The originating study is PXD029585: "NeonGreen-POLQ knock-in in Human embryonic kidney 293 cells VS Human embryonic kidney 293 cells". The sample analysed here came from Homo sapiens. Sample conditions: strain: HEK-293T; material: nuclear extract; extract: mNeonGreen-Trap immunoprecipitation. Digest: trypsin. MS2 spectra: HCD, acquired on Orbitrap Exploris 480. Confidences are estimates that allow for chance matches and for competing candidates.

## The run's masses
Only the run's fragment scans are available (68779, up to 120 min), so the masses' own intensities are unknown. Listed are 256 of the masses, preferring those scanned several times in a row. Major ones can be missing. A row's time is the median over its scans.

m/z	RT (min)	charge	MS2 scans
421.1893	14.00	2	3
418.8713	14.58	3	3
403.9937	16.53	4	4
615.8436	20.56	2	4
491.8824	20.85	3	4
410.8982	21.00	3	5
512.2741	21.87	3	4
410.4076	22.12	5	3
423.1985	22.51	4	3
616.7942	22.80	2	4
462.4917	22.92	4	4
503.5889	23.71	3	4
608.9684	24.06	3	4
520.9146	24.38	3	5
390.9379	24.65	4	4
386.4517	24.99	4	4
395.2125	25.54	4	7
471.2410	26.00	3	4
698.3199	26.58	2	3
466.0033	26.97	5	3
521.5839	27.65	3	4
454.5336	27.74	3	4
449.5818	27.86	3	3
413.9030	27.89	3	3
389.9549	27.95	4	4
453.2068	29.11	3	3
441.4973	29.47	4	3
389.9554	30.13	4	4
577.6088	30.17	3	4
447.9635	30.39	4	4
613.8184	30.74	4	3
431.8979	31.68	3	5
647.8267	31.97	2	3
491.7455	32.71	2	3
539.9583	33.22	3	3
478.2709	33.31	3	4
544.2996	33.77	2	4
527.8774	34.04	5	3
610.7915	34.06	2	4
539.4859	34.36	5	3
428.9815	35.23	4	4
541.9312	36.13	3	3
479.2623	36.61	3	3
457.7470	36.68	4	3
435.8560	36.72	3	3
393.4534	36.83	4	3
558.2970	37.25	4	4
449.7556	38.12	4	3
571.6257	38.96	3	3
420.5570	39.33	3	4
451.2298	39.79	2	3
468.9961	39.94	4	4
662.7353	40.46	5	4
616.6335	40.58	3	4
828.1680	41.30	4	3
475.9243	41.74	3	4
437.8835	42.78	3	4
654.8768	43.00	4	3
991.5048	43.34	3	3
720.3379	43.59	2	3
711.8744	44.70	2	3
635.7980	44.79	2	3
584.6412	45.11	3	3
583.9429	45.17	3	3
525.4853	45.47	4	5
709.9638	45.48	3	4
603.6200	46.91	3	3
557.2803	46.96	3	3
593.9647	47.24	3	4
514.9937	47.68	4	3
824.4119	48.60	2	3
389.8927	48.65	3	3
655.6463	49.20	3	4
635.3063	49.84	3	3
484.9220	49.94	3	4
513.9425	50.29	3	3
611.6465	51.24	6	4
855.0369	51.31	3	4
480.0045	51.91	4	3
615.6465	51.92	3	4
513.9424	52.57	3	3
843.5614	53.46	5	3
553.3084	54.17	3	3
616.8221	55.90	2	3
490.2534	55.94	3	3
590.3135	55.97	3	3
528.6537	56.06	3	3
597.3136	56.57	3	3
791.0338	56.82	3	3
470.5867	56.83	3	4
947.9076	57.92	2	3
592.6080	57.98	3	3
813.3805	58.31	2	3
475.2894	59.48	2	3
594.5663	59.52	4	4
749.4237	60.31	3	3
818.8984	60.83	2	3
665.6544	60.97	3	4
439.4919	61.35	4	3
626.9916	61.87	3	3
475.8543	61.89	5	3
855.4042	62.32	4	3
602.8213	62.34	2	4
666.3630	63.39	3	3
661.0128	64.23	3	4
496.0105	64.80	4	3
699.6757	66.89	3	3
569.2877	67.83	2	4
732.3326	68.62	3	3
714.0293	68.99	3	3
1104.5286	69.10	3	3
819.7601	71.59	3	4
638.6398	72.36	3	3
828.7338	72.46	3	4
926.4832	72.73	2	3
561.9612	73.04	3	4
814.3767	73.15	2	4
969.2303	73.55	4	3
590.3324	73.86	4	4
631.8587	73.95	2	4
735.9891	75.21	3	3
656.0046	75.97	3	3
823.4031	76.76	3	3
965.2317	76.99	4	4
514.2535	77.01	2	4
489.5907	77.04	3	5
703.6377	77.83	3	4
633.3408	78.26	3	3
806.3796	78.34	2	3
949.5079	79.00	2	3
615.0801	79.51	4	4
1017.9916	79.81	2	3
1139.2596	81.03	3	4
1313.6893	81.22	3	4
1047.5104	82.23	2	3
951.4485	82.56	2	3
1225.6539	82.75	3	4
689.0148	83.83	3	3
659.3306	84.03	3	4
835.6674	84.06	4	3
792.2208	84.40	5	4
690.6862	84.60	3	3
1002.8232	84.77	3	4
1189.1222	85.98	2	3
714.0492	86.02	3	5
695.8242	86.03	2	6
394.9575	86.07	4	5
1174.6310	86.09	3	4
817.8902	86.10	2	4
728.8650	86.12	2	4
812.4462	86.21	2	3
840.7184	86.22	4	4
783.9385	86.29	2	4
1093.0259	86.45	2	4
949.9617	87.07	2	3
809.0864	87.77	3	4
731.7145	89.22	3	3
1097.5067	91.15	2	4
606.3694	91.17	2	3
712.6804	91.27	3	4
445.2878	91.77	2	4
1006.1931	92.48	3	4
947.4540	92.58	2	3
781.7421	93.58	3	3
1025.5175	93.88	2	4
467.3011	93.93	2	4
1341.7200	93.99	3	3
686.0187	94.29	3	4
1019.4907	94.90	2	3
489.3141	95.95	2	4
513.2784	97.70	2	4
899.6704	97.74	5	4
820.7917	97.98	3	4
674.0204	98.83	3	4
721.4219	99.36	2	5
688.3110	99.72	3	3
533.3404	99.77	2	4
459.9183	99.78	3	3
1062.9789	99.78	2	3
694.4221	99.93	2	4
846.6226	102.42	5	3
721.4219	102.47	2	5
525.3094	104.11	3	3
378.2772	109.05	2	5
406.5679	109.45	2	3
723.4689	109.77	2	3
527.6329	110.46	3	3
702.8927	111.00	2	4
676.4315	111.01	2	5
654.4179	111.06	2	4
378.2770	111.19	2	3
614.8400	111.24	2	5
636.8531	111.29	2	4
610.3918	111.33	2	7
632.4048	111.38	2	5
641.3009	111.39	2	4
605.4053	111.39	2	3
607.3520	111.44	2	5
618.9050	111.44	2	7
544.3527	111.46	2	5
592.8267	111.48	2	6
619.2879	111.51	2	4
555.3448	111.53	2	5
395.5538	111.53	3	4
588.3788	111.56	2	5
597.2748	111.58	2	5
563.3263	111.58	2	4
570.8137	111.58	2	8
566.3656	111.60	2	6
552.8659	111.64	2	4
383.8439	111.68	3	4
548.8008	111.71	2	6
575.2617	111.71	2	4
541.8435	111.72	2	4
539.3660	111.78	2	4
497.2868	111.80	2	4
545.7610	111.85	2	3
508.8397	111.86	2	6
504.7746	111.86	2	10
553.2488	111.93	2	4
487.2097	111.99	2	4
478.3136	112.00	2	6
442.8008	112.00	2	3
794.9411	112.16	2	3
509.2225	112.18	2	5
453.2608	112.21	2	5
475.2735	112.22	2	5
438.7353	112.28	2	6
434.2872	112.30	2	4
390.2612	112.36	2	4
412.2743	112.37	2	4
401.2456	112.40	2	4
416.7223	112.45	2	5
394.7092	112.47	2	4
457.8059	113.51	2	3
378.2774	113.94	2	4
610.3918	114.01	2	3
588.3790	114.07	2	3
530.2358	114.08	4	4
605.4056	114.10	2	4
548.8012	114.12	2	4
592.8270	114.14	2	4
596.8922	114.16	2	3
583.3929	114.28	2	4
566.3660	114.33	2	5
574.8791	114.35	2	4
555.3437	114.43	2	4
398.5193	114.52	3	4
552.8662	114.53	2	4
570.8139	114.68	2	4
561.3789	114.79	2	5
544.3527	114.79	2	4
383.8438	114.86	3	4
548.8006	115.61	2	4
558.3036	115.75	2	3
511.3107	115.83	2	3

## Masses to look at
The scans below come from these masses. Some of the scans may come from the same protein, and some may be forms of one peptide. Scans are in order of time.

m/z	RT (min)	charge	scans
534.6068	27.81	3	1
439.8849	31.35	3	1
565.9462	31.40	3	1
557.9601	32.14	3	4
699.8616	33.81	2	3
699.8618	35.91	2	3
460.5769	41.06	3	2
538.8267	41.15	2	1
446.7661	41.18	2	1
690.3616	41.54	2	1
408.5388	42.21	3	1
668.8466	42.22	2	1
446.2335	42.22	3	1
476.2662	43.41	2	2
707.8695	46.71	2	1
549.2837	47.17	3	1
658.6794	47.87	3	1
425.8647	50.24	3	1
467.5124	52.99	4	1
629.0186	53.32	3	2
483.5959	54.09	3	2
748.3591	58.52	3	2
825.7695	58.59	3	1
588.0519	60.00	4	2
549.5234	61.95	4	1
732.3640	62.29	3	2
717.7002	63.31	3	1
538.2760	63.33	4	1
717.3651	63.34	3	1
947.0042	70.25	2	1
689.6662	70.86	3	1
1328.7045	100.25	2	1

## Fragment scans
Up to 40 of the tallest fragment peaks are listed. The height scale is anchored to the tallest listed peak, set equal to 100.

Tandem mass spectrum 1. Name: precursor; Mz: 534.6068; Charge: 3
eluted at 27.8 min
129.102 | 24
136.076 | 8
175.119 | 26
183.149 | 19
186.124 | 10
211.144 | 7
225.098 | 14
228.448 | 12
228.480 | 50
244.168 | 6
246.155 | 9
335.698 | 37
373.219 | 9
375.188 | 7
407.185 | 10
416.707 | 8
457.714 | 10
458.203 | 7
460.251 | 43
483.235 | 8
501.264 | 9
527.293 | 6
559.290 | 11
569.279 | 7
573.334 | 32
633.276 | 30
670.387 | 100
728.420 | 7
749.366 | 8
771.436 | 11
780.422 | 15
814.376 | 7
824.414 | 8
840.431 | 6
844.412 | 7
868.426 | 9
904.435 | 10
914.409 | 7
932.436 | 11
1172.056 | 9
Explained peaks:
| m/z | ion |
|---|---|
| 175.119 | y1 +R |
| 373.219 | y3 +PT |
| 460.251 | y4 +S |
| 573.334 | y5 +L |
| 670.387 | y6 +P |
| 335.698 | y6++ |
| 771.436 | y7 +T |
| 633.276 | b7 |
| 569.279 | b7-CH4SO |
| 407.185 | b9-H2O++ |
| 868.426 | b10-CH4SO |
| 914.409 | b10-H2O |
| 457.714 | b10-H2O++ |
| 458.203 | b10-NH3++ |
| 183.149 | int(PL-CO) |
| 211.144 | int(PL) |
Peptide: M(ox)GSRAGGPTTPLSPTR (90%)

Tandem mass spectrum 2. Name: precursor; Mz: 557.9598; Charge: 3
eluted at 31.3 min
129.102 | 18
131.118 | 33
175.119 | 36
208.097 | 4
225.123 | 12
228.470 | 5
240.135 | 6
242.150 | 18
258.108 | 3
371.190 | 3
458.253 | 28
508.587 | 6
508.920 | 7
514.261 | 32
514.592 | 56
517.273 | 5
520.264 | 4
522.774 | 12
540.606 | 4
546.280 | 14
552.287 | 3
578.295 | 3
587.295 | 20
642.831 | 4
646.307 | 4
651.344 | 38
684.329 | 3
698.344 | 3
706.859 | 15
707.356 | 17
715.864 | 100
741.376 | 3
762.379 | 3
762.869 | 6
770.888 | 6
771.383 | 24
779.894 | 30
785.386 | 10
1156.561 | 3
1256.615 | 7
Explained peaks:
| m/z | ion |
|---|---|
| 175.119 | y1 +R |
| 517.273 | y4 +LND |
| 458.253 | y7++ +LRE |
| 522.774 | y8++ +E |
| 587.295 | y9++ +E |
| 651.344 | y10++ +K |
| 715.864 | y11++ +E |
| 779.894 | y12++ +Q |
| 520.264 | y12+++ |
| 242.150 | b2 +LQ |
| 371.190 | b3 +E |
| 785.386 | y6-NH3 |
| 514.261 | y8-NH3++ |
| 1156.561 | y9-NH3 |
| 642.831 | y10-NH3++ |
| 706.859 | y11-H2O++ |
| 707.356 | y11-NH3++ |
| 770.888 | y12-H2O++ |
| 771.383 | y12-NH3++ |
| 225.123 | b2-NH3 |
| 552.287 | p-NH3+++ |
| 258.108 | int(QE) |
Peptide: LQEKEELRELNDR (99%)

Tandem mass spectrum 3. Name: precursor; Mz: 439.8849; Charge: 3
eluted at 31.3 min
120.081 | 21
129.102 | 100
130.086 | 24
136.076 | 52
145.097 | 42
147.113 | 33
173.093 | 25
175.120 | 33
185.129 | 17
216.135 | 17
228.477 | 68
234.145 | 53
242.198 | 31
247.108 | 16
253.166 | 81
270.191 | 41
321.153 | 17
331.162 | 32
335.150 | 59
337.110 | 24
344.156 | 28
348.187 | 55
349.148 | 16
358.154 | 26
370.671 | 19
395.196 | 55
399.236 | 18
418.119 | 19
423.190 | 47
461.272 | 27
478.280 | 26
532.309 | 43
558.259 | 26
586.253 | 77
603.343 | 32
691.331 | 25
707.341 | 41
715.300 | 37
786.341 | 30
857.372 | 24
Explained peaks:
| m/z | ion |
|---|---|
| 147.113 | y1 +K |
| 234.145 | y2 +S |
| 348.187 | y3 +N |
| 461.272 | y4 +L |
| 532.309 | y5 +A |
| 603.343 | y6 +A |
| 270.191 | b2 +LR |
| 423.190 | b3 +E(al) |
| 586.253 | b4 +Y |
| 715.300 | b5 +E |
| 358.154 | b5++ |
| 786.341 | b6 +A |
| 857.372 | b7 +A |
| 129.102 | y1-H2O |
| 130.086 | y1-NH3 |
| 216.135 | y2-H2O |
| 331.162 | y3-NH3 |
| 253.166 | b2-NH3 |
| 349.148 | b5-H2O++ |
| 242.198 | a2 |
| 395.196 | a3 |
| 558.259 | a4 |
| 185.129 | int(AL) |
| 136.076 | Imm-Y |
Peptide: LREYEAALNSK, carrying an aluminium ion in place of three protons (+23.958 Da) at an undetermined site (90%)

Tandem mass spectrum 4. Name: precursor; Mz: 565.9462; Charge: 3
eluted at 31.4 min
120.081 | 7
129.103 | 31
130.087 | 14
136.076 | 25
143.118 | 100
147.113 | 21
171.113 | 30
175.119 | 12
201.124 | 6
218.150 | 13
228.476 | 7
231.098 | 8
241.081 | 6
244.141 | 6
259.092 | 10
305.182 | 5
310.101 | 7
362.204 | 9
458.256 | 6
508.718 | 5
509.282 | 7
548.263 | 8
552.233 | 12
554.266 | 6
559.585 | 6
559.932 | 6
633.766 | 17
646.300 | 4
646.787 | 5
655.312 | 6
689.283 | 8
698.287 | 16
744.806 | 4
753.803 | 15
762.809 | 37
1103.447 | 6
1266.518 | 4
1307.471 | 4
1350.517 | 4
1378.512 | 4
Explained peaks:
| m/z | ion |
|---|---|
| 175.119 | y1 +R |
| 458.256 | y7++ |
| 559.932 | p-H2O+++ |
Peptide: LQEKEELRELNDR + an aluminium ion in place of three protons (+23.958 Da) (site open) (40%)

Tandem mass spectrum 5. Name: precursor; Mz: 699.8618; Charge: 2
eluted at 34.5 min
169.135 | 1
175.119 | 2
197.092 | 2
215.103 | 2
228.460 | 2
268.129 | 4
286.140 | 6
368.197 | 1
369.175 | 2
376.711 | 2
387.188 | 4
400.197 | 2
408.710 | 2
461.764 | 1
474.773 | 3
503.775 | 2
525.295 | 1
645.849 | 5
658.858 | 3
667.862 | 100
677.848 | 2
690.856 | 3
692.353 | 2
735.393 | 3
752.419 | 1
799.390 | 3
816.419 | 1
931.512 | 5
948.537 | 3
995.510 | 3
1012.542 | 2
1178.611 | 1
Explained peaks:
| m/z | ion |
|---|---|
| 175.119 | y1 +R |
| 816.419 | y7 |
| 408.710 | y7++ |
| 1012.542 | y9 +PV |
| 215.103 | b2 +(ac)-AT |
| 286.140 | b3 +A |
| 387.188 | b4 +T |
| 752.419 | y7-CH4SO |
| 799.390 | y7-NH3 |
| 376.711 | y7-CH4SO++ |
| 400.197 | y7-NH3++ |
| 948.537 | y9-CH4SO |
| 995.510 | y9-NH3 |
| 197.092 | b2-H2O |
| 268.129 | b3-H2O |
| 369.175 | b4-H2O |
| 667.862 | p-CH4SO++ |
| 690.856 | p-H2O++ |
Peptide: (ac)-ATATPVPPRM(ox)GSR (90%)

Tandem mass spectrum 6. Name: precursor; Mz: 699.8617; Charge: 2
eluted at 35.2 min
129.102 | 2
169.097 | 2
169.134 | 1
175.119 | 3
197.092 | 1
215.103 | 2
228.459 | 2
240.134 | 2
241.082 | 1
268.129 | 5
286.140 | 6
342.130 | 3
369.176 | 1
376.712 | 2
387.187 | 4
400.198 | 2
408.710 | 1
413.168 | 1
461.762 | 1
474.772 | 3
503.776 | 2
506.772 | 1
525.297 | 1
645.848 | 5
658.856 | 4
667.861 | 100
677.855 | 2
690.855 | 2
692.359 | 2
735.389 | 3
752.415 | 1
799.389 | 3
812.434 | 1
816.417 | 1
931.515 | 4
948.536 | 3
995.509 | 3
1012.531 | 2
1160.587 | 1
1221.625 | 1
Same precursor as scan 5. The peaks in common include that scan's b2, b3, b4, y1, y7, y7++ and y9.
Explained peaks:
| m/z | ion |
|---|---|
| 175.119 | y1 +R |
| 816.417 | y7 |
| 408.710 | y7++ |
| 1012.531 | y9 +PV |
| 506.772 | y9++ |
| 215.103 | b2 +(ac)-AT |
| 286.140 | b3 +A |
| 387.187 | b4 +T |
| 752.415 | y7-CH4SO |
| 799.389 | y7-NH3 |
| 376.712 | y7-CH4SO++ |
| 400.198 | y7-NH3++ |
| 948.536 | y9-CH4SO |
| 995.509 | y9-NH3 |
| 474.772 | y9-CH4SO++ |
| 197.092 | b2-H2O |
| 268.129 | b3-H2O |
| 369.176 | b4-H2O |
| 667.861 | p-CH4SO++ |
| 690.855 | p-H2O++ |
Peptide: (ac)-ATATPVPPRM(ox)GSR (90%)

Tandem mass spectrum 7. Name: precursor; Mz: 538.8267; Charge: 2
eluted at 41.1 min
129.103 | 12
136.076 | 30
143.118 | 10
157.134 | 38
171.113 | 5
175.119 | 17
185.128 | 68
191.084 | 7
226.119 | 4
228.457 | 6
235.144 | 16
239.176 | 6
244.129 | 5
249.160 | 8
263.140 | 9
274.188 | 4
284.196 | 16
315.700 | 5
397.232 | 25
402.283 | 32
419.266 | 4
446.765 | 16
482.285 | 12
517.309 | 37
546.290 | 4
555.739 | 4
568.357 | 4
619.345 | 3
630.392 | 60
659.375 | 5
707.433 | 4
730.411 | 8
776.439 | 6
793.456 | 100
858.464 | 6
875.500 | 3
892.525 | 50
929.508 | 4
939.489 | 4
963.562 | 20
Explained peaks:
| m/z | ion |
|---|---|
| 175.119 | y1 +R |
| 274.188 | y2 +V |
| 402.283 | y3 +K |
| 517.309 | y4 +D |
| 630.392 | y5 +I |
| 315.700 | y5++ |
| 793.456 | y6 +Y |
| 397.232 | y6++ |
| 892.525 | y7 +V |
| 446.765 | y7++ |
| 963.562 | y8 +A |
| 482.285 | y8++ |
| 185.128 | b2 +LA |
| 284.196 | b3 +V |
| 875.500 | y7-NH3 |
| 157.134 | a2 |
| 143.118 | int(AV-CO) |
| 171.113 | int(AV) |
| 235.144 | int(VY-CO) |
| 244.129 | int(DK) |
| 263.140 | int(VY) |
| 136.076 | Imm-Y |
Peptide: LAVYIDKVR (99%)

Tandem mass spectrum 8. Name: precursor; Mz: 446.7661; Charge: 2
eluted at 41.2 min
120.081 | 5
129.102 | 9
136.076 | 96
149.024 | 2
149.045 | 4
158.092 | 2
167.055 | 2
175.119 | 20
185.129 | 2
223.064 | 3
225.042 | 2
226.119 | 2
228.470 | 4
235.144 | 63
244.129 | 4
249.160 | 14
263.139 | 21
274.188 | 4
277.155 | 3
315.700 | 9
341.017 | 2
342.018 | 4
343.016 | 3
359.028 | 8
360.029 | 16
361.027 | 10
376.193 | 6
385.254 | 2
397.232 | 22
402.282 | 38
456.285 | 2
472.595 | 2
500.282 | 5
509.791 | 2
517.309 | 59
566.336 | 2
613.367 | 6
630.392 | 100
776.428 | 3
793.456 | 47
Relative to scan 7, the neutral mass is about 184.12 Da lighter. The peaks in common include scan 7's y1, y2, y3, y4, y5, y5++, y6 and y6++.
Explained peaks:
| m/z | ion |
|---|---|
| 175.119 | y1 +R |
| 274.188 | y2 +V |
| 402.282 | y3 +K |
| 517.309 | y4 +D |
| 630.392 | y5 +I |
| 315.700 | y5++ |
| 793.456 | y6 +Y |
| 397.232 | y6++ |
| 263.139 | b2 +VY |
| 158.092 | y1-NH3 |
| 385.254 | y3-NH3 |
| 500.282 | y4-NH3 |
| 613.367 | y5-NH3 |
| 776.428 | y6-NH3 |
| 235.144 | a2 |
| 244.129 | int(DK) |
| 249.160 | int(YI-CO) |
| 277.155 | int(YI) |
| 456.285 | int(IDKV) |
| 136.076 | Imm-Y |
Peptide: VYIDKVR (99%)

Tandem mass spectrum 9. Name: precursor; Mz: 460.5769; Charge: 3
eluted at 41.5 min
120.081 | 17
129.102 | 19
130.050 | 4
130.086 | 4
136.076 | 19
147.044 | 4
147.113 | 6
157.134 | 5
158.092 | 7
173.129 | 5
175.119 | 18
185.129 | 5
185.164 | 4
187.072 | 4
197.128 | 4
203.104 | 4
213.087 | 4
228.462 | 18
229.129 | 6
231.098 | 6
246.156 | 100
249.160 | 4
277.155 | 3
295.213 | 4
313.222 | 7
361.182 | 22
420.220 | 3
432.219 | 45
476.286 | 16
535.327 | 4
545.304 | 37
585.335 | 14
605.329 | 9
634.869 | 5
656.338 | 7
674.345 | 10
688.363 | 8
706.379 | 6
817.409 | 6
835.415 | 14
Explained peaks:
| m/z | ion |
|---|---|
| 175.119 | y1 +R |
| 246.156 | y2 +A |
| 361.182 | y3 +D |
| 432.219 | y4 +A |
| 545.304 | y5 +L |
| 674.345 | y6 +E |
| 313.222 | b3 +KAL |
| 476.286 | b4 +Y |
| 605.329 | b5 +E |
| 706.379 | b6 +T |
| 835.415 | b7 +E |
| 158.092 | y1-NH3 |
| 229.129 | y2-NH3 |
| 656.338 | y6-H2O |
| 295.213 | b3-H2O |
| 688.363 | b6-H2O |
| 817.409 | b7-H2O |
| 157.134 | int(AL-CO) |
| 185.129 | int(AL) |
| 187.072 | int(AD) |
| 203.104 | int(ET-CO) |
| 213.087 | int(ET-H2O) |
| 231.098 | int(ET) |
| 249.160 | int(LY-CO) |
| 277.155 | int(LY) |
| 136.076 | Imm-Y |
Peptide: KALYETELADAR (99%)

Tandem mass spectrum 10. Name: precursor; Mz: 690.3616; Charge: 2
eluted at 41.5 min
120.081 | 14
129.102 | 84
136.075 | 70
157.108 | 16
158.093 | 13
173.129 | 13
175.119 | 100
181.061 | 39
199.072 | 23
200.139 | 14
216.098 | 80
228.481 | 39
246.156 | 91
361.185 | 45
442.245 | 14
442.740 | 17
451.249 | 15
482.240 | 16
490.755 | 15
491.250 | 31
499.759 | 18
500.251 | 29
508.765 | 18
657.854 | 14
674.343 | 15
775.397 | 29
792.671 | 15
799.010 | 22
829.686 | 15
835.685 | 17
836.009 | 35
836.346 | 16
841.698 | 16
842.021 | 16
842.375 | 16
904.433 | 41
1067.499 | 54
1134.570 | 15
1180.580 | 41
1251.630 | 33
The same neutral mass as scan 9, at another charge and at about the same time. Shared peaks include that scan's y1, y2, y3 and y6.
Explained peaks:
| m/z | ion |
|---|---|
| 175.119 | y1 +R |
| 246.156 | y2 +A |
| 361.185 | y3 +D |
| 674.343 | y6 +ELA |
| 775.397 | y7 +T |
| 904.433 | y8 +E |
| 1067.499 | y9 +Y |
| 1180.580 | y10 +L |
| 1251.630 | y11 +A |
| 200.139 | b2 +KA |
| 1134.570 | b10 |
| 157.108 | y1-H2O |
| 158.093 | y1-NH3 |
| 136.075 | Imm-Y |
Peptide: KALYETELADAR (99%)

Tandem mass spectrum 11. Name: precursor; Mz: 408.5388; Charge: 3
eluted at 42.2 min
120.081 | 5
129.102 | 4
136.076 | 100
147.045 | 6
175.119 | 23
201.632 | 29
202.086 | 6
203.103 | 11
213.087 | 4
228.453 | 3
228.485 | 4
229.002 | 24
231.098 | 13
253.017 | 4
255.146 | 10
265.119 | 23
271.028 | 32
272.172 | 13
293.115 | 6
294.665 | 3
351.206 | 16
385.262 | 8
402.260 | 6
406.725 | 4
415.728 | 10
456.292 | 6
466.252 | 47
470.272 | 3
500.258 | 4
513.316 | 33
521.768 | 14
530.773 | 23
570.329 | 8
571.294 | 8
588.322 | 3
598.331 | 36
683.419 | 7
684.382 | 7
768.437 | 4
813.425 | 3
Explained peaks:
| m/z | ion |
|---|---|
| 175.119 | y1 +R |
| 402.260 | y3 +AR |
| 201.632 | y3++ |
| 588.322 | y5 +AD |
| 294.665 | y5++ |
| 351.206 | y6++ +L |
| 415.728 | y7++ +E |
| 466.252 | y8++ +T |
| 530.773 | y9++ +E |
| 293.115 | b2 +YE |
| 500.258 | y4-NH3 |
| 571.294 | y5-NH3 |
| 684.382 | y6-NH3 |
| 813.425 | y7-NH3 |
| 406.725 | y7-H2O++ |
| 521.768 | y9-H2O++ |
| 265.119 | a2 |
| 203.103 | int(ET-CO) |
| 213.087 | int(ET-H2O) |
| 231.098 | int(ET) |
| 136.076 | Imm-Y |
Peptide: YETELADARR (99%)

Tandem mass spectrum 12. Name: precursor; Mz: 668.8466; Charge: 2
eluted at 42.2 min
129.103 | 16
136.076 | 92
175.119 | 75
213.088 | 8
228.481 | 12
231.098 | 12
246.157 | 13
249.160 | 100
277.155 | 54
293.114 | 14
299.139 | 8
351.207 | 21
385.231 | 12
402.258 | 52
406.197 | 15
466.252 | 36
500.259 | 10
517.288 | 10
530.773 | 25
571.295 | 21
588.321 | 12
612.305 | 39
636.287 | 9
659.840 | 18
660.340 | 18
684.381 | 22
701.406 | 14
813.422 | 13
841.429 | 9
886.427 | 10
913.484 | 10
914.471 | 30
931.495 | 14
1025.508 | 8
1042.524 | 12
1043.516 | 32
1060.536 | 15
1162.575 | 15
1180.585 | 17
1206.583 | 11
Relative to scan 11, this peptide measures about 113.08 Da heavier. Shared peaks include scan 11's y1, y3, y5, y6++, y8++ and y9++. Moved by the same mass: scan 11's b2 to 406.197 (b3 here).
Explained peaks:
| m/z | ion |
|---|---|
| 175.119 | y1 +R |
| 402.258 | y3 +AR |
| 517.288 | y4 +D |
| 588.321 | y5 +A |
| 701.406 | y6 +L |
| 351.207 | y6++ |
| 931.495 | y8 +TE |
| 466.252 | y8++ |
| 1060.536 | y9 +E |
| 530.773 | y9++ |
| 612.305 | y10++ +Y |
| 277.155 | b2 +LY |
| 406.197 | b3 +E |
| 636.287 | b5 +TE |
| 1162.575 | b10 |
| 385.231 | y3-NH3 |
| 500.259 | y4-NH3 |
| 571.295 | y5-NH3 |
| 684.381 | y6-NH3 |
| 813.422 | y7-NH3 |
| 913.484 | y8-H2O |
| 914.471 | y8-NH3 |
| 1042.524 | y9-H2O |
| 1043.516 | y9-NH3 |
| 1206.583 | y10-NH3 |
| 249.160 | a2 |
| 659.840 | p-H2O++ |
| 660.340 | p-NH3++ |
| 213.088 | int(ET-H2O) |
| 231.098 | int(ET) |
| 293.114 | int(YE) |
| 136.076 | Imm-Y |
Peptide: LYETELADARR (99%)

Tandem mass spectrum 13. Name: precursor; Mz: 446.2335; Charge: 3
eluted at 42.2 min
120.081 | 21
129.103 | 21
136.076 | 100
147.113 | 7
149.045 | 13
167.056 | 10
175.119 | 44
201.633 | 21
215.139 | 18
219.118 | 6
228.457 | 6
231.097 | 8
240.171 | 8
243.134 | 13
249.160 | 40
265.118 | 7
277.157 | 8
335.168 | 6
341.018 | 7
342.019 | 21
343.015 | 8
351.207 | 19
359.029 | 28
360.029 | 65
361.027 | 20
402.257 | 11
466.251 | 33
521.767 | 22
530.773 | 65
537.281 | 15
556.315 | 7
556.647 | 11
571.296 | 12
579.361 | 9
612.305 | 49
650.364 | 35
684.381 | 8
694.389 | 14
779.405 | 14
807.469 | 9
The same neutral mass as scan 12, at another charge and at about the same time. The peaks in common include that scan's b2, y1, y3, y6++, y8++, y9++ and y10++.
Explained peaks:
| m/z | ion |
|---|---|
| 175.119 | y1 +R |
| 402.257 | y3 +AR |
| 201.633 | y3++ |
| 351.207 | y6++ +LAD |
| 466.251 | y8++ +TE |
| 530.773 | y9++ +E |
| 612.305 | y10++ +Y |
| 277.157 | b2 +LY |
| 571.296 | y5-NH3 |
| 684.381 | y6-NH3 |
| 521.767 | y9-H2O++ |
| 249.160 | a2 |
| 215.139 | int(EL-CO) |
| 231.097 | int(ET) |
| 243.134 | int(EL) |
| 136.076 | Imm-Y |
Peptide: LYETELADARR (99%)

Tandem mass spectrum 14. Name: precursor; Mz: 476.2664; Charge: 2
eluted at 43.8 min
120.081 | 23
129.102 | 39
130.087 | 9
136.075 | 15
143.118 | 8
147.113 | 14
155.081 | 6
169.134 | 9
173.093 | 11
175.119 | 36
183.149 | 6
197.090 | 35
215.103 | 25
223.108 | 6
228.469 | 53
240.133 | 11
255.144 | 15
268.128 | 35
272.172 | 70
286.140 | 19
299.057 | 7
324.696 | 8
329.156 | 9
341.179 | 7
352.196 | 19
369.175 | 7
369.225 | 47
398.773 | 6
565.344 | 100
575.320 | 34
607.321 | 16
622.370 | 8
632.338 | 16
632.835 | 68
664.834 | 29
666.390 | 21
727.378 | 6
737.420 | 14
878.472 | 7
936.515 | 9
Against scan 6, the neutral mass is about 447.19 Da lighter. Recurring here: scan 6's b2, b3 and y1. Shifted by that mass: that scan's y7 to 369.225 (y3 here), y9 to 565.344 (y5 here).
Explained peaks:
| m/z | ion |
|---|---|
| 175.119 | y1 +R |
| 272.172 | y2 +P |
| 369.225 | y3 +P |
| 565.344 | y5 +PV |
| 666.390 | y6 +T |
| 215.103 | b2 +(ac)-AT |
| 286.140 | b3 +A |
| 255.144 | y2-NH3 |
| 352.196 | y3-NH3 |
| 324.696 | y6-H2O++ |
| 197.090 | b2-H2O |
| 268.128 | b3-H2O |
| 369.175 | b4-H2O |
| 155.081 | int(TA-H2O) |
| 173.093 | int(TA) |
Peptide: (ac)-ATATPVPPR (99%)

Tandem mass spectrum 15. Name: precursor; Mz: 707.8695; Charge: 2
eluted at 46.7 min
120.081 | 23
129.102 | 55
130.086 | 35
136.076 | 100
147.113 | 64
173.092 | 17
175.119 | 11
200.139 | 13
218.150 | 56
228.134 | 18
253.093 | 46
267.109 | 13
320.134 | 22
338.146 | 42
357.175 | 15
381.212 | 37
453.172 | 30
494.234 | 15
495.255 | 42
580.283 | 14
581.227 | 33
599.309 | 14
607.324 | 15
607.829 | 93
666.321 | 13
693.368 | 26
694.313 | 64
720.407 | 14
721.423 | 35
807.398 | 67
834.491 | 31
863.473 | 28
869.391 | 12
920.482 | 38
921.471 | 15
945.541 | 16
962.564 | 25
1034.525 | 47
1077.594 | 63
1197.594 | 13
Explained peaks:
| m/z | ion |
|---|---|
| 147.113 | y1 +K |
| 218.150 | y2 +A |
| 381.212 | y3 +Y |
| 495.255 | y4 +N |
| 721.423 | y6 +LL |
| 962.564 | y8 +QL |
| 1077.594 | y9 +D |
| 607.829 | y10++ +H |
| 338.146 | b3 +AEH |
| 453.172 | b4 +D |
| 581.227 | b5 +Q |
| 694.313 | b6 +L |
| 807.398 | b7 +L |
| 920.482 | b8 +L |
| 1034.525 | b9 +N |
| 1197.594 | b10 +Y |
| 129.102 | y1-H2O |
| 130.086 | y1-NH3 |
| 200.139 | y2-H2O |
| 945.541 | y8-NH3 |
| 320.134 | b3-H2O |
| 173.092 | a2 |
| 666.321 | a6 |
| 228.134 | int(LN) |
| 253.093 | int(HD) |
| 267.109 | int(EH) |
| 357.175 | int(DQL) |
| 494.234 | int(HDQL) |
| 136.076 | Imm-Y |
Peptide: AEHDQLLLNYAK (99%)

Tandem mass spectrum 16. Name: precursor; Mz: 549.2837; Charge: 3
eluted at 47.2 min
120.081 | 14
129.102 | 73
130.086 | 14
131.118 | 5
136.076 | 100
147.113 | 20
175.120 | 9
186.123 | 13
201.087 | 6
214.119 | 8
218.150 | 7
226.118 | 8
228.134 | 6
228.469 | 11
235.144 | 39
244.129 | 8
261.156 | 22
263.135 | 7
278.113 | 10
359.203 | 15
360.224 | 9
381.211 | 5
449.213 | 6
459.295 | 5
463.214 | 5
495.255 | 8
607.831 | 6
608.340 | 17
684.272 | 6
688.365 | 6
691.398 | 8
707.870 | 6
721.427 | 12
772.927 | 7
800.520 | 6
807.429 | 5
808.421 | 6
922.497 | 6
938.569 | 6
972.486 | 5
Compared with scan 15, this peptide measures about 231.10 Da heavier. The peaks in common include that scan's y1, y2, y3, y4, y6 and y10++. Moved by the same mass: scan 15's b4 to 684.272 (b6 here).
Explained peaks:
| m/z | ion |
|---|---|
| 147.113 | y1 +K |
| 218.150 | y2 +A |
| 381.211 | y3 +Y |
| 495.255 | y4 +N |
| 608.340 | y5 +L |
| 721.427 | y6 +L |
| 607.831 | y10++ |
| 707.870 | y12++ +AE |
| 684.272 | b6 |
| 463.214 | b8++ +QL |
| 129.102 | y1-H2O |
| 130.086 | y1-NH3 |
| 136.076 | Imm-Y |
Peptide: CKAEHDQLLLNYAK (99%)

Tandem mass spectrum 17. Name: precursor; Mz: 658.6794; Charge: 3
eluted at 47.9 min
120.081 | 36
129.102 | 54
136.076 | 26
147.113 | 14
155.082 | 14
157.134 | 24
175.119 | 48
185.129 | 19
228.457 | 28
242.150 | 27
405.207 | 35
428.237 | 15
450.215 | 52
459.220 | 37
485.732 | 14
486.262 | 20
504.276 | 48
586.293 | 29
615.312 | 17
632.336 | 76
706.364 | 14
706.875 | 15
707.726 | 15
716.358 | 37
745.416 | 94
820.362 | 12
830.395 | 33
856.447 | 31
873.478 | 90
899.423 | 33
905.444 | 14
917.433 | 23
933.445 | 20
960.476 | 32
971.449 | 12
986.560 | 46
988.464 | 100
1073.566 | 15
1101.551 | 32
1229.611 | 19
Explained peaks:
| m/z | ion |
|---|---|
| 175.119 | y1 +R |
| 405.207 | y3 +TE |
| 504.276 | y4 +V |
| 632.336 | y5 +Q |
| 745.416 | y6 +L |
| 873.478 | y7 +Q |
| 986.560 | y8 +L |
| 486.262 | b4 |
| 716.358 | b6 +TE |
| 830.395 | b7 +N |
| 917.433 | b8 +S |
| 459.220 | b8++ |
| 988.464 | b9 +A |
| 1101.551 | b10 +L |
| 1229.611 | b11 +Q |
| 615.312 | b11++ |
| 856.447 | y7-NH3 |
| 428.237 | y7-H2O++ |
| 899.423 | b8-H2O |
| 450.215 | b8-H2O++ |
| 971.449 | b9-NH3 |
| 485.732 | b9-H2O++ |
| 960.476 | a9 |
| 157.134 | int(AL-CO) |
| 185.129 | int(AL) |
| 242.150 | int(LQ) |
Peptide: RSLETENSALQLQVTER (99%)

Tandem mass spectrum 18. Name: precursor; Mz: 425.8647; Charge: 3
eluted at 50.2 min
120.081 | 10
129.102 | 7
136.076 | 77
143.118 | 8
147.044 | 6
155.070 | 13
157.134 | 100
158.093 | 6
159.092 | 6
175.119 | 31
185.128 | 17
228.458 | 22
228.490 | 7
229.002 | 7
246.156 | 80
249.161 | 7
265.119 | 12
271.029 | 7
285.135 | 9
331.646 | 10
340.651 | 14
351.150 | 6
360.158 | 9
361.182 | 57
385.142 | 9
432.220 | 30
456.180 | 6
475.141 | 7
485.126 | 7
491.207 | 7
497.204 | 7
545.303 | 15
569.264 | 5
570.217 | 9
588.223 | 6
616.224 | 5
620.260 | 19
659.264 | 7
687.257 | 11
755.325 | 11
Explained peaks:
| m/z | ion |
|---|---|
| 175.119 | y1 +R |
| 246.156 | y2 +A |
| 385.142 | y3 +D(al) |
| 456.180 | y4 +A |
| 569.264 | y5 +L |
| 285.135 | y5++ |
| 185.128 | b2 +AL |
| 158.093 | y1-NH3 |
| 340.651 | y6-H2O++ |
| 157.134 | a2 |
| 136.076 | Imm-Y |
Peptide: ALYETELADAR + an aluminium ion in place of three protons (+23.958 Da) (site open) (90%)

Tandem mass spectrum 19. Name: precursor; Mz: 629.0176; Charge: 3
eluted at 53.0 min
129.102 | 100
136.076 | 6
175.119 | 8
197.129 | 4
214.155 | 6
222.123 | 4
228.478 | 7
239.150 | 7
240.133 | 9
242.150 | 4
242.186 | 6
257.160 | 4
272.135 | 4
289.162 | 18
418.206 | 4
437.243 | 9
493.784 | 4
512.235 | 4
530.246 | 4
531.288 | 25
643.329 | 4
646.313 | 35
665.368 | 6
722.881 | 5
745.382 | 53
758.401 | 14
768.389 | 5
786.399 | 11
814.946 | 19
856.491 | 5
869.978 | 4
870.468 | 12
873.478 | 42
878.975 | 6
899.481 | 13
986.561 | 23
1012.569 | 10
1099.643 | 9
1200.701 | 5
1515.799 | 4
Explained peaks:
| m/z | ion |
|---|---|
| 175.119 | y1 +R |
| 289.162 | y2 +N |
| 418.206 | y3 +E |
| 531.288 | y4 +L |
| 646.313 | y5 +D |
| 745.382 | y6 +V |
| 873.478 | y7 +K |
| 437.243 | y7++ |
| 986.561 | y8 +L |
| 493.784 | y8++ |
| 1099.643 | y9 +L |
| 1200.701 | y10 +T |
| 665.368 | y11++ +E |
| 722.881 | y12++ +D |
| 1515.799 | y13 +A |
| 758.401 | y13++ |
| 814.946 | y14++ +L |
| 878.975 | y15++ +Q |
| 257.160 | b2 +KQ |
| 786.399 | b7 |
| 899.481 | b8 +L |
| 1012.569 | b9 +L |
| 272.135 | y2-NH3 |
| 870.468 | y15-NH3++ |
| 239.150 | b2-H2O |
| 240.133 | b2-NH3 |
| 768.389 | b7-H2O |
| 214.155 | int(QL-CO) |
| 242.150 | int(QL) |
| 242.186 | int(LK) |
Peptide: KQLADETLLKVDLENR (99%)

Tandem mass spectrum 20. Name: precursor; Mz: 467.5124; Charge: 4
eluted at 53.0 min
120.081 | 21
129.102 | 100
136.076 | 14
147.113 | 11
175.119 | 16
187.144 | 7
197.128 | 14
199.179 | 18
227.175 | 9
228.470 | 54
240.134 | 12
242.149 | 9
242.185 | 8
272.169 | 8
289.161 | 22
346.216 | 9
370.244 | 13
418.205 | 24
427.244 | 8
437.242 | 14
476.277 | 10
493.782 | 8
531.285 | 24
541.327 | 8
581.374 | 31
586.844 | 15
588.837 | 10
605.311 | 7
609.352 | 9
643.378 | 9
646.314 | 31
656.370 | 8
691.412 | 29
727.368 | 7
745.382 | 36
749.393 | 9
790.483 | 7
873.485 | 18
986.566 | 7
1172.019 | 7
Explained peaks:
| m/z | ion |
|---|---|
| 175.119 | y1 +R |
| 289.161 | y2 +N |
| 418.205 | y3 +E |
| 531.285 | y4 +L |
| 646.314 | y5 +D |
| 745.382 | y6 +V |
| 873.485 | y7 +K |
| 437.242 | y7++ |
| 986.566 | y8 +L |
| 493.782 | y8++ |
| 656.370 | y11++ +ET(-h2o)L |
| 749.393 | y13++ +AD |
| 370.244 | b3 +KQL |
| 727.368 | y6-H2O |
| 541.327 | y9-H2O++ |
| 240.134 | b2-NH3 |
| 120.081 | b2-H2O++ |
| 197.128 | int(T(-h2o)L) |
| 199.179 | int(LL-CO) |
| 227.175 | int(LL) |
| 242.149 | int(QL) |
| 242.185 | int(LK) |
Peptide: KQLADET(-h2o)LLKVDLENR (45%); alternatively KQLADE(-h2o)TLLKVDLENR (30%); alternatively KQLAD(-h2o)ETLLKVDLENR (5%)
Too few site-determining ions to place the modification firmly.

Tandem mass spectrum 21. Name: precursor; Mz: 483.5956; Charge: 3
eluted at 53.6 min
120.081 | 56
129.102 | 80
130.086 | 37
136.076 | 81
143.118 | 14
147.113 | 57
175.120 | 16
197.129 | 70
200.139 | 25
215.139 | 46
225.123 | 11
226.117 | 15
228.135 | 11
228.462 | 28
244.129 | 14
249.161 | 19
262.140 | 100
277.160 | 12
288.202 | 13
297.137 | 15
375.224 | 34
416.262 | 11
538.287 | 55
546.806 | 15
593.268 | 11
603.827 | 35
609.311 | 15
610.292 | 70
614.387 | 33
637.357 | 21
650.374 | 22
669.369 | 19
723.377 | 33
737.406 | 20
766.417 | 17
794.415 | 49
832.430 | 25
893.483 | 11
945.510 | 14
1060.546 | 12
Explained peaks:
| m/z | ion |
|---|---|
| 147.113 | y1 +K |
| 262.140 | y2 +D |
| 375.224 | y3 +I |
| 538.287 | y4 +Y |
| 637.357 | y5 +V |
| 546.806 | y9++ |
| 603.827 | y10++ +N |
| 129.102 | y1-H2O |
| 130.086 | y1-NH3 |
| 244.129 | y2-H2O |
| 225.123 | b2-H2O |
| 610.292 | b5-H2O |
| 723.377 | b6-H2O |
| 794.415 | b7-H2O |
| 893.483 | b8-H2O |
| 215.139 | a2 |
| 200.139 | int(LN-CO) |
| 228.135 | int(LN) |
| 136.076 | Imm-Y |
Peptide: ELNDRLAVYIDK (99%)

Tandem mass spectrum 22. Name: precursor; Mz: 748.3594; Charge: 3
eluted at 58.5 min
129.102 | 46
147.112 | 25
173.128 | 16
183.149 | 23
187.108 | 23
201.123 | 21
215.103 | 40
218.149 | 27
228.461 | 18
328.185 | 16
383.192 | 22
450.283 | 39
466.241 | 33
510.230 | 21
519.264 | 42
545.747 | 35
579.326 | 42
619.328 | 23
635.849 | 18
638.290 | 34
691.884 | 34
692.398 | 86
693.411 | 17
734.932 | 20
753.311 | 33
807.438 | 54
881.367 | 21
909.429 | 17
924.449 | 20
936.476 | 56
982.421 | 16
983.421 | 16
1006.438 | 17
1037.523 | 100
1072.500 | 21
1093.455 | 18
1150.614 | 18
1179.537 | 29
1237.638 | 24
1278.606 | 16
Explained peaks:
| m/z | ion |
|---|---|
| 147.112 | y1 +K |
| 450.283 | y3 +FR |
| 579.326 | y4 +E |
| 692.398 | y5 +L |
| 807.438 | y6 +D |
| 936.476 | y7 +E |
| 1037.523 | y8 +T |
| 519.264 | y8++ |
| 1150.614 | y9 +L |
| 1237.638 | y10 +S |
| 619.328 | y10++ |
| 1072.500 | y17++ |
| 215.103 | b2 +VD |
| 328.185 | b3 +L |
| 1006.438 | b8 |
| 1093.455 | b9 +S |
| 129.102 | y1-H2O |
| 187.108 | a2 |
| 173.128 | int(SL-CO) |
| 201.123 | int(SL) |
Peptide: VDLENRC(triox)QSLTEDLEFRK (85%)

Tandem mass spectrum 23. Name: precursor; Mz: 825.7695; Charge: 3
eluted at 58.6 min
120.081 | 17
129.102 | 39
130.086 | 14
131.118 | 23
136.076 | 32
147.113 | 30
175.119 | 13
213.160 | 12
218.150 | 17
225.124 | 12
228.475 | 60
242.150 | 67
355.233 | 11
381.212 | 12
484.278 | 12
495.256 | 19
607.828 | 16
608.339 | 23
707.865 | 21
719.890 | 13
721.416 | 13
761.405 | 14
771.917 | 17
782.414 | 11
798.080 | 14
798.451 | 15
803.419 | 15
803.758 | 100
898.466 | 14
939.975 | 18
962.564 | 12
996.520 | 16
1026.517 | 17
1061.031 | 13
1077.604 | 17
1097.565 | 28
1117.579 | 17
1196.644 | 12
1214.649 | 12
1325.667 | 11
Against scan 16, the neutral mass is about 829.46 Da heavier. Shared peaks include scan 16's y1, y2, y3, y4, y5, y6, y10++ and y12++.
Explained peaks:
| m/z | ion |
|---|---|
| 147.113 | y1 +K |
| 218.150 | y2 +A |
| 381.212 | y3 +Y |
| 495.256 | y4 +N |
| 608.339 | y5 +L |
| 721.416 | y6 +L |
| 962.564 | y8 +QL |
| 1077.604 | y9 +D |
| 1214.649 | y10 +H |
| 607.828 | y10++ |
| 707.865 | y12++ +AE |
| 771.917 | y13++ +K |
| 939.975 | y16++ +GKC(triox) |
| 996.520 | y17++ +L |
| 1061.031 | y18++ +E |
| 1117.579 | y19++ +I |
| 242.150 | b2 +LQ |
| 355.233 | b3 +I |
| 484.278 | b4 +E |
| 129.102 | y1-H2O |
| 130.086 | y1-NH3 |
| 1196.644 | y10-H2O |
| 1325.667 | y11-H2O |
| 225.124 | b2-NH3 |
| 136.076 | Imm-Y |
Peptide: LQIELGKC(triox)KAEHDQLLLNYAK (85%)

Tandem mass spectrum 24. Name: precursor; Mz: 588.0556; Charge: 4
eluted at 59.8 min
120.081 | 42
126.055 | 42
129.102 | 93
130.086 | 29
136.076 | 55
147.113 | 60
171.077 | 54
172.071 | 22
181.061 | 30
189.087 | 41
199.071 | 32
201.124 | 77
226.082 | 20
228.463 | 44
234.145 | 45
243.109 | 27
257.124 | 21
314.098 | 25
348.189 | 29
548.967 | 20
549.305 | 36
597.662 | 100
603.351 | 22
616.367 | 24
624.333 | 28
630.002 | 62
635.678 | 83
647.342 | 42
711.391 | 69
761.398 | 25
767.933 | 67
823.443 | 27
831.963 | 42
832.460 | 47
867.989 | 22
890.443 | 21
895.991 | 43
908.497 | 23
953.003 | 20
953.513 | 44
Against scan 3, this peptide measures about 1031.56 Da heavier. Shared peaks include scan 3's y1, y2, y3 and y6.
Explained peaks:
| m/z | ion |
|---|---|
| 147.113 | y1 +K |
| 234.145 | y2 +S |
| 348.189 | y3 +N |
| 603.351 | y6 +AAL |
| 647.342 | y11++ |
| 711.391 | y12++ +K |
| 767.933 | y13++ +I |
| 831.963 | y14++ +Q |
| 895.991 | y16++ +GA |
| 597.662 | y16+++ |
| 635.678 | y17+++ +N |
| 129.102 | y1-H2O |
| 130.086 | y1-NH3 |
| 823.443 | y14-NH3++ |
| 199.071 | b2-H2O |
| 314.098 | b3-H2O |
| 189.087 | a2 |
| 172.071 | int(NG) |
| 243.109 | int(NGA) |
| 257.124 | int(GAQ) |
| 136.076 | Imm-Y |
| 832.460 | y14++ M+1 |
Peptide: ESDLNGAQIKLREYEAALNSK (99%)

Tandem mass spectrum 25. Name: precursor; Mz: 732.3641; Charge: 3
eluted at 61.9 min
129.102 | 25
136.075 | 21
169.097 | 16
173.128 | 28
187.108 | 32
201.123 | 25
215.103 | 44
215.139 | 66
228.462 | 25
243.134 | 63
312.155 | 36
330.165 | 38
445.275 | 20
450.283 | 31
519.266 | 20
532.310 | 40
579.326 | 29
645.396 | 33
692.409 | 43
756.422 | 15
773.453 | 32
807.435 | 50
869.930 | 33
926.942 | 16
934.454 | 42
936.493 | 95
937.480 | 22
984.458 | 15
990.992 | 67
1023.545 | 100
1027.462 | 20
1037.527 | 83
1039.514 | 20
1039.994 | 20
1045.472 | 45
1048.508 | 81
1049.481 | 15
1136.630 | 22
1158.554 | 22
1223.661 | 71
Against scan 22, the neutral mass is about 47.99 Da lighter. Recurring here: scan 22's b2, y3, y4, y5, y6, y8 and y8++. Moved by the same mass, divided by the ion's charge: scan 22's b9 to 1045.472, y17++ to 1048.508.
Explained peaks:
| m/z | ion |
|---|---|
| 450.283 | y3 +FRK |
| 579.326 | y4 +E |
| 692.409 | y5 +L |
| 807.435 | y6 +D |
| 1037.527 | y8 +TE |
| 519.266 | y8++ |
| 869.930 | y14++ |
| 934.454 | y15++ +E |
| 990.992 | y16++ +L |
| 1048.508 | y17++ +D |
| 215.103 | b2 +VD |
| 1045.472 | b9 |
| 1158.554 | b10 +L |
| 129.102 | y1-H2O |
| 1039.994 | y17-NH3++ |
| 1027.462 | b9-H2O |
| 187.108 | a2 |
| 173.128 | int(SL-CO) |
| 201.123 | int(SL) |
| 215.139 | int(LT) |
| 243.134 | int(LE) |
Peptide: VDLENRCQSLTEDLEFRK (99%)

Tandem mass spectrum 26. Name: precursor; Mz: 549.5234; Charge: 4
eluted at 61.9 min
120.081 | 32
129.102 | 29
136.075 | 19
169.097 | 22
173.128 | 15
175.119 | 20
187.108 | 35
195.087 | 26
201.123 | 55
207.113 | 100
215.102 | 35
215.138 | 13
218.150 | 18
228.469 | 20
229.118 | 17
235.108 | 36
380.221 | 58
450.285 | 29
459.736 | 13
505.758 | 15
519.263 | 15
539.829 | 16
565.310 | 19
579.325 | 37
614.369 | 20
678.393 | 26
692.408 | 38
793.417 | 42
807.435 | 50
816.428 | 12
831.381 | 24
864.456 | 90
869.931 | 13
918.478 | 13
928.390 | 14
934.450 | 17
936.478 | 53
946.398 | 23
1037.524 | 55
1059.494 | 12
The same neutral mass as scan 25, at another charge and at about the same time. Recurring here: that scan's y3, y4, y5, y6, y8, y8++, y14++ and y15++.
Explained peaks:
| m/z | ion |
|---|---|
| 450.285 | y3 +FRK |
| 579.325 | y4 +E |
| 692.408 | y5 +L |
| 807.435 | y6 +D |
| 936.478 | y7 +E |
| 1037.524 | y8 +T |
| 519.263 | y8++ |
| 869.931 | y14++ |
| 934.450 | y15++ +E |
| 215.102 | b2 +VD |
| 129.102 | y1-H2O |
| 459.736 | y7-H2O++ |
| 187.108 | a2 |
| 120.081 | Imm-F |
Peptide: VDLENRCQSLTEDLEFRK (99%)

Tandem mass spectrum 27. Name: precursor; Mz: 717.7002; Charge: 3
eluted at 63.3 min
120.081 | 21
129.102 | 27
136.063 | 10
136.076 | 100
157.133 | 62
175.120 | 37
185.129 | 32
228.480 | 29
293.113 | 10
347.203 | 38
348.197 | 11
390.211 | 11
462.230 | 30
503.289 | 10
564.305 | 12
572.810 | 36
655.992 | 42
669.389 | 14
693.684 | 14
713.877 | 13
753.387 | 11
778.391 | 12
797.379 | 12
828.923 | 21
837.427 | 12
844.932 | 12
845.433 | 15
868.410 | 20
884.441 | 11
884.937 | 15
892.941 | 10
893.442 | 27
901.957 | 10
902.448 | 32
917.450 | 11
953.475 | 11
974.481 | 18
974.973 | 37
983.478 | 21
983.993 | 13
Explained peaks:
| m/z | ion |
|---|---|
| 175.120 | y1 +R |
| 347.203 | y3 +TA |
| 462.230 | y4 +D |
| 572.810 | y10++ |
| 837.427 | y15++ |
| 901.957 | y16++ +E |
| 983.478 | y17++ +Y |
| 655.992 | y17+++ |
| 693.684 | y18+++ +L |
| 185.129 | b2 +AL |
| 348.197 | b3 +Y |
| 844.932 | b15++ |
| 902.448 | b16++ +D |
| 564.305 | y10-NH3++ |
| 713.877 | y13-NH3++ |
| 778.391 | y14-NH3++ |
| 828.923 | y15-NH3++ |
| 892.941 | y16-H2O++ |
| 974.481 | y17-H2O++ |
| 974.973 | y17-NH3++ |
| 893.442 | b16-H2O++ |
| 157.133 | a2 |
| 293.113 | int(YE) |
| 136.076 | Imm-Y |
| 845.433 | b15++ M+1 |
Peptide: ALYETELADARRALDDTAR at M+1 (90%)

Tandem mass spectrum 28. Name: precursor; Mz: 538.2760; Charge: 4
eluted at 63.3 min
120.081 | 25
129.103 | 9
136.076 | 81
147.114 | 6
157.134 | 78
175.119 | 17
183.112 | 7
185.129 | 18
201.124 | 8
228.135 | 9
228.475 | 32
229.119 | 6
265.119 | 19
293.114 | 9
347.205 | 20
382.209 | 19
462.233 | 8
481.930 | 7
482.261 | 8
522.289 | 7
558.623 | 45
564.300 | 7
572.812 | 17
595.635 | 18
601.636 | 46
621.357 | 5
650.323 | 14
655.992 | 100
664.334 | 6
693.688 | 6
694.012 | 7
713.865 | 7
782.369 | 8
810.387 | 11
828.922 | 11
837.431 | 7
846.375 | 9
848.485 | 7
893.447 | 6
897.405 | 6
Explained peaks:
| m/z | ion |
|---|---|
| 175.119 | y1 +R |
| 347.205 | y3 +TA |
| 462.233 | y4 +D |
| 572.812 | y10++ |
| 382.209 | y10+++ |
| 481.930 | y13+++ +LAD |
| 837.431 | y15++ +TE |
| 558.623 | y15+++ |
| 601.636 | y16+++ +E |
| 655.992 | y17+++ +Y |
| 693.688 | y18+++ +L |
| 185.129 | b2 +AL |
| 564.300 | y10-NH3++ |
| 713.865 | y13-NH3++ |
| 828.922 | y15-NH3++ |
| 893.447 | b16-H2O++ |
| 157.134 | a2 |
| 201.124 | int(LD-CO) |
| 229.119 | int(LD) |
| 265.119 | int(YE-CO) |
| 293.114 | int(YE) |
| 136.076 | Imm-Y |
| 482.261 | y13+++ M+1 |
Peptide: ALYETELADARRALDDTAR (99%)

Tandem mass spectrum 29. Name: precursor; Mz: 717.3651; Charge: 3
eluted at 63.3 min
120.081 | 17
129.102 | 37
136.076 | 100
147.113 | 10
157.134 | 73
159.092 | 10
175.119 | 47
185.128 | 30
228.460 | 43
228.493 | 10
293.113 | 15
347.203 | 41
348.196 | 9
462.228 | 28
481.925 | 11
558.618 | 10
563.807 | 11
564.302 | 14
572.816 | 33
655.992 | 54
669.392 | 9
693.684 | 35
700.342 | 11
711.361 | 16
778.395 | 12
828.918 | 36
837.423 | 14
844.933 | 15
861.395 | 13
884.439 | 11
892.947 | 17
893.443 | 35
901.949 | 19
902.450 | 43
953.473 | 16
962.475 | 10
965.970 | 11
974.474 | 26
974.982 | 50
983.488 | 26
The same neutral mass as scan 28, at another charge and at about the same time. Recurring here: that scan's b2, y1, y3, y4, y10++, y15++, y17+++ and y18+++.
Explained peaks:
| m/z | ion |
|---|---|
| 175.119 | y1 +R |
| 347.203 | y3 +TA |
| 462.228 | y4 +D |
| 572.816 | y10++ |
| 837.423 | y15++ |
| 901.949 | y16++ +E |
| 983.488 | y17++ +Y |
| 655.992 | y17+++ |
| 693.684 | y18+++ +L |
| 185.128 | b2 +AL |
| 348.196 | b3 +Y |
| 844.933 | b15++ |
| 902.450 | b16++ +D |
| 563.807 | y10-H2O++ |
| 564.302 | y10-NH3++ |
| 778.395 | y14-NH3++ |
| 828.918 | y15-NH3++ |
| 892.947 | y16-H2O++ |
| 974.474 | y17-H2O++ |
| 974.982 | y17-NH3++ |
| 893.443 | b16-H2O++ |
| 157.134 | a2 |
| 711.361 | p-H2O+++ |
| 293.113 | int(YE) |
| 136.076 | Imm-Y |
Peptide: ALYETELADARRALDDTAR (90%)

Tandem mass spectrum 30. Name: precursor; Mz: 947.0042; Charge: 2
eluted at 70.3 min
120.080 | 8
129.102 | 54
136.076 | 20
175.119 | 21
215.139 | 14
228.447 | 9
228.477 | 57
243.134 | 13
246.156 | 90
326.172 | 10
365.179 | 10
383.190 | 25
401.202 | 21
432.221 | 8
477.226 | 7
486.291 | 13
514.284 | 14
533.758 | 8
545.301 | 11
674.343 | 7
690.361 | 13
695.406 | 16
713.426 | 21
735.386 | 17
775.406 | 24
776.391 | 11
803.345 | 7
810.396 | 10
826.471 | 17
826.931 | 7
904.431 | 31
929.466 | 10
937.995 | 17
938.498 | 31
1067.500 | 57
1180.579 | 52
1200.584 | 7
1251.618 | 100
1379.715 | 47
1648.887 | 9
Against scan 9, this peptide measures about 513.28 Da heavier. The peaks in common include that scan's y1, y2, y4, y5 and y6.
Explained peaks:
| m/z | ion |
|---|---|
| 175.119 | y1 +R |
| 246.156 | y2 +A |
| 432.221 | y4 +AD |
| 545.301 | y5 +L |
| 674.343 | y6 +E |
| 775.406 | y7 +T |
| 904.431 | y8 +E |
| 1067.500 | y9 +Y |
| 1180.579 | y10 +L |
| 1251.618 | y11 +A |
| 1379.715 | y12 +K |
| 690.361 | y12++ |
| 243.134 | b2 +EL |
| 401.202 | b4 +TG |
| 514.284 | b5 +L |
| 713.426 | b7 +KA |
| 326.172 | b3-H2O |
| 383.190 | b4-H2O |
| 695.406 | b7-H2O |
| 486.291 | b9-H2O++ |
| 215.139 | a2 |
| 937.995 | p-H2O++ |
| 938.498 | p-NH3++ |
| 136.076 | Imm-Y |
Peptide: ELTGLKALYETELADAR (99%)

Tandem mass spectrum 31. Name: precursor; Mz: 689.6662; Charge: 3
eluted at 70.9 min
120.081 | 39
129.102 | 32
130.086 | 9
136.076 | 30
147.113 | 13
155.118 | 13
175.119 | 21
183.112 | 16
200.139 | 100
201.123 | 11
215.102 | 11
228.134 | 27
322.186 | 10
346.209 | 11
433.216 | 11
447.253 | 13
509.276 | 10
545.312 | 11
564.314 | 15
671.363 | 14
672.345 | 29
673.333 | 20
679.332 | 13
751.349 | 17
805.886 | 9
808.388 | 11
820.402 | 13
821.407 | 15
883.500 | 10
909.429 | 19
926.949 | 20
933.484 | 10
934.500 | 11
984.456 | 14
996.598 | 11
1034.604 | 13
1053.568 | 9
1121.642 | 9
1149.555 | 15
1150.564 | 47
Relative to scan 26, the neutral mass is about 128.09 Da lighter. The peaks in common include scan 26's b2. Moved by the same mass, divided by the ion's charge: scan 26's y5 to 564.314 (y4 here), y6 to 679.332 (y5 here), y7 to 808.388 (y6 here), y8 to 909.429 (y7 here), y14++ to 805.886 (y13++ here).
Explained peaks:
| m/z | ion |
|---|---|
| 175.119 | y1 +R |
| 322.186 | y2 +F |
| 564.314 | y4 +LE |
| 679.332 | y5 +D |
| 808.388 | y6 +E |
| 909.429 | y7 +T |
| 805.886 | y13++ |
| 926.949 | y15++ +LE |
| 984.456 | y16++ +D |
| 215.102 | b2 +VD |
| 433.216 | y3-H2O |
| 120.081 | Imm-F |
Peptide: VDLENRCQSLTEDLEFR (99%)

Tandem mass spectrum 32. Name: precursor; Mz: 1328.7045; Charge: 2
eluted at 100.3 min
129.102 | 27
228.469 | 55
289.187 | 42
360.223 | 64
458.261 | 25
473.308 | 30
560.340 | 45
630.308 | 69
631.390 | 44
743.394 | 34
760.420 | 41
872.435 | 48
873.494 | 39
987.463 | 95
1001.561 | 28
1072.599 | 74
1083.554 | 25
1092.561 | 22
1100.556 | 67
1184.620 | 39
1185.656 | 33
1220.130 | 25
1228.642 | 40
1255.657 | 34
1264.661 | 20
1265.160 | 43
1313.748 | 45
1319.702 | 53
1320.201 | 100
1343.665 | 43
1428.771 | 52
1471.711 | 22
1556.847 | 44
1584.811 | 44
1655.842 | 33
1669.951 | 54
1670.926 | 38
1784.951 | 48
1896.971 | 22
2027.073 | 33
Explained peaks:
| m/z | ion |
|---|---|
| 289.187 | y3 +AAK |
| 360.223 | y4 +A |
| 473.308 | y5 +L |
| 560.340 | y6 +S |
| 760.420 | y8 +EA |
| 873.494 | y9 +L |
| 1001.561 | y10 +Q |
| 1072.599 | y11 +A |
| 1313.748 | y13 +QI |
| 1428.771 | y14 +D |
| 1556.847 | y15 +K |
| 1669.951 | y16 +L |
| 1264.661 | y24++ |
| 458.261 | b4 |
| 630.308 | b6 +GD |
| 743.394 | b7 +L |
| 872.435 | b8 +E |
| 987.463 | b9 +D |
| 1100.556 | b10 +L |
| 1228.642 | b11 +K |
| 1343.665 | b12 +D |
| 1471.711 | b13 +Q |
| 1584.811 | b14 +I |
| 1655.842 | b15 +A |
| 1896.971 | b17 +QL |
| 1092.561 | b20++ +EAS |
| 1184.620 | b22++ +LA |
| 1220.130 | b23++ +A |
| 1255.657 | b24++ +A |
| 129.102 | y1-H2O |
| 1083.554 | b20-H2O++ |
| 1319.702 | p-H2O++ |
| 1320.201 | p-NH3++ |
| 1265.160 | y24++ M+1 |
Peptide: KSLEGDLEDLKDQIAQLEASLAAAK (99%)

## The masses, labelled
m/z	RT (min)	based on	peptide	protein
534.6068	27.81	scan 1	M(ox)GSRAGGPTTPLSPTR	LMNB1
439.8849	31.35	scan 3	LREYEAALNSK, carrying an aluminium ion in place of three protons (+23.958 Da) at an undetermined site	LMNB1
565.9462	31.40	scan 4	LQEKEELRELNDR with an aluminium ion in place of three protons (+23.958 Da) (unlocalised) (only a guess)	LMNB1 (or a close relative), if the peptide is right
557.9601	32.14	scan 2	LQEKEELRELNDR	LMNB1 (or a close relative)
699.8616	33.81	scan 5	(ac)-ATATPVPPRM(ox)GSR	LMNB1
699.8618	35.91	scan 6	(ac)-ATATPVPPRM(ox)GSR	LMNB1
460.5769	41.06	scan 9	KALYETELADAR	LMNB1
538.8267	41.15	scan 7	LAVYIDKVR	LMNB1
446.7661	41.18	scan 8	VYIDKVR	LMNB1
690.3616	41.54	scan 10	KALYETELADAR	LMNB1
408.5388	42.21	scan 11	YETELADARR	LMNB1
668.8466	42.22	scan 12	LYETELADARR	LMNB1
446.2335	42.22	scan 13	LYETELADARR	LMNB1
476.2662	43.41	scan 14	(ac)-ATATPVPPR	LMNB1
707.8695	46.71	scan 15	AEHDQLLLNYAK	LMNB1
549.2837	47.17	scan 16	CKAEHDQLLLNYAK	LMNB1
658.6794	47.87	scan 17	RSLETENSALQLQVTER	LMNB1
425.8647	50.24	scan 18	ALYETELADAR and an aluminium ion in place of three protons (+23.958 Da), position not fixed by the fragments	LMNB1
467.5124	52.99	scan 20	KQLADET(-h2o)LLKVDLENR (site uncertain)	LMNB1
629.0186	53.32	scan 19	KQLADETLLKVDLENR	LMNB1
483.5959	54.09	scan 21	ELNDRLAVYIDK	LMNB1
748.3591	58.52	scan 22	VDLENRC(triox)QSLTEDLEFRK	LMNB1
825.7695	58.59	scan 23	LQIELGKC(triox)KAEHDQLLLNYAK	LMNB1
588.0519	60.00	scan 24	ESDLNGAQIKLREYEAALNSK	LMNB1
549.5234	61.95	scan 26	VDLENRCQSLTEDLEFRK	LMNB1
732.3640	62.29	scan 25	VDLENRCQSLTEDLEFRK	LMNB1
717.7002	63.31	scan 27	ALYETELADARRALDDTAR at M+1	LMNB1
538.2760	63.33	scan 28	ALYETELADARRALDDTAR	LMNB1
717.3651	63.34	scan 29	ALYETELADARRALDDTAR	LMNB1
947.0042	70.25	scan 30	ELTGLKALYETELADAR	LMNB1
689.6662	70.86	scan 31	VDLENRCQSLTEDLEFR	LMNB1
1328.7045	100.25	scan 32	KSLEGDLEDLKDQIAQLEASLAAAK	LMNB1

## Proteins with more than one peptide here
- Scans 1, 2, 3, 5, 6, 7, 8, 9, 10, 11, 12, 13, 14, 15, 16, 17, 18, 19, 20, 21, 22, 23, 24, 25, 26, 27, 28, 29, 30, 31 and 32: 23 peptides of Lamin-B1 (LMNB1, P20700). These scans cover residues 2-26, 30-67, 74-98, 103-123, 125-145 and 157-209 of its 586 residues. 1 of the peptides could also come from a close relative. Scan 4 may belong here too.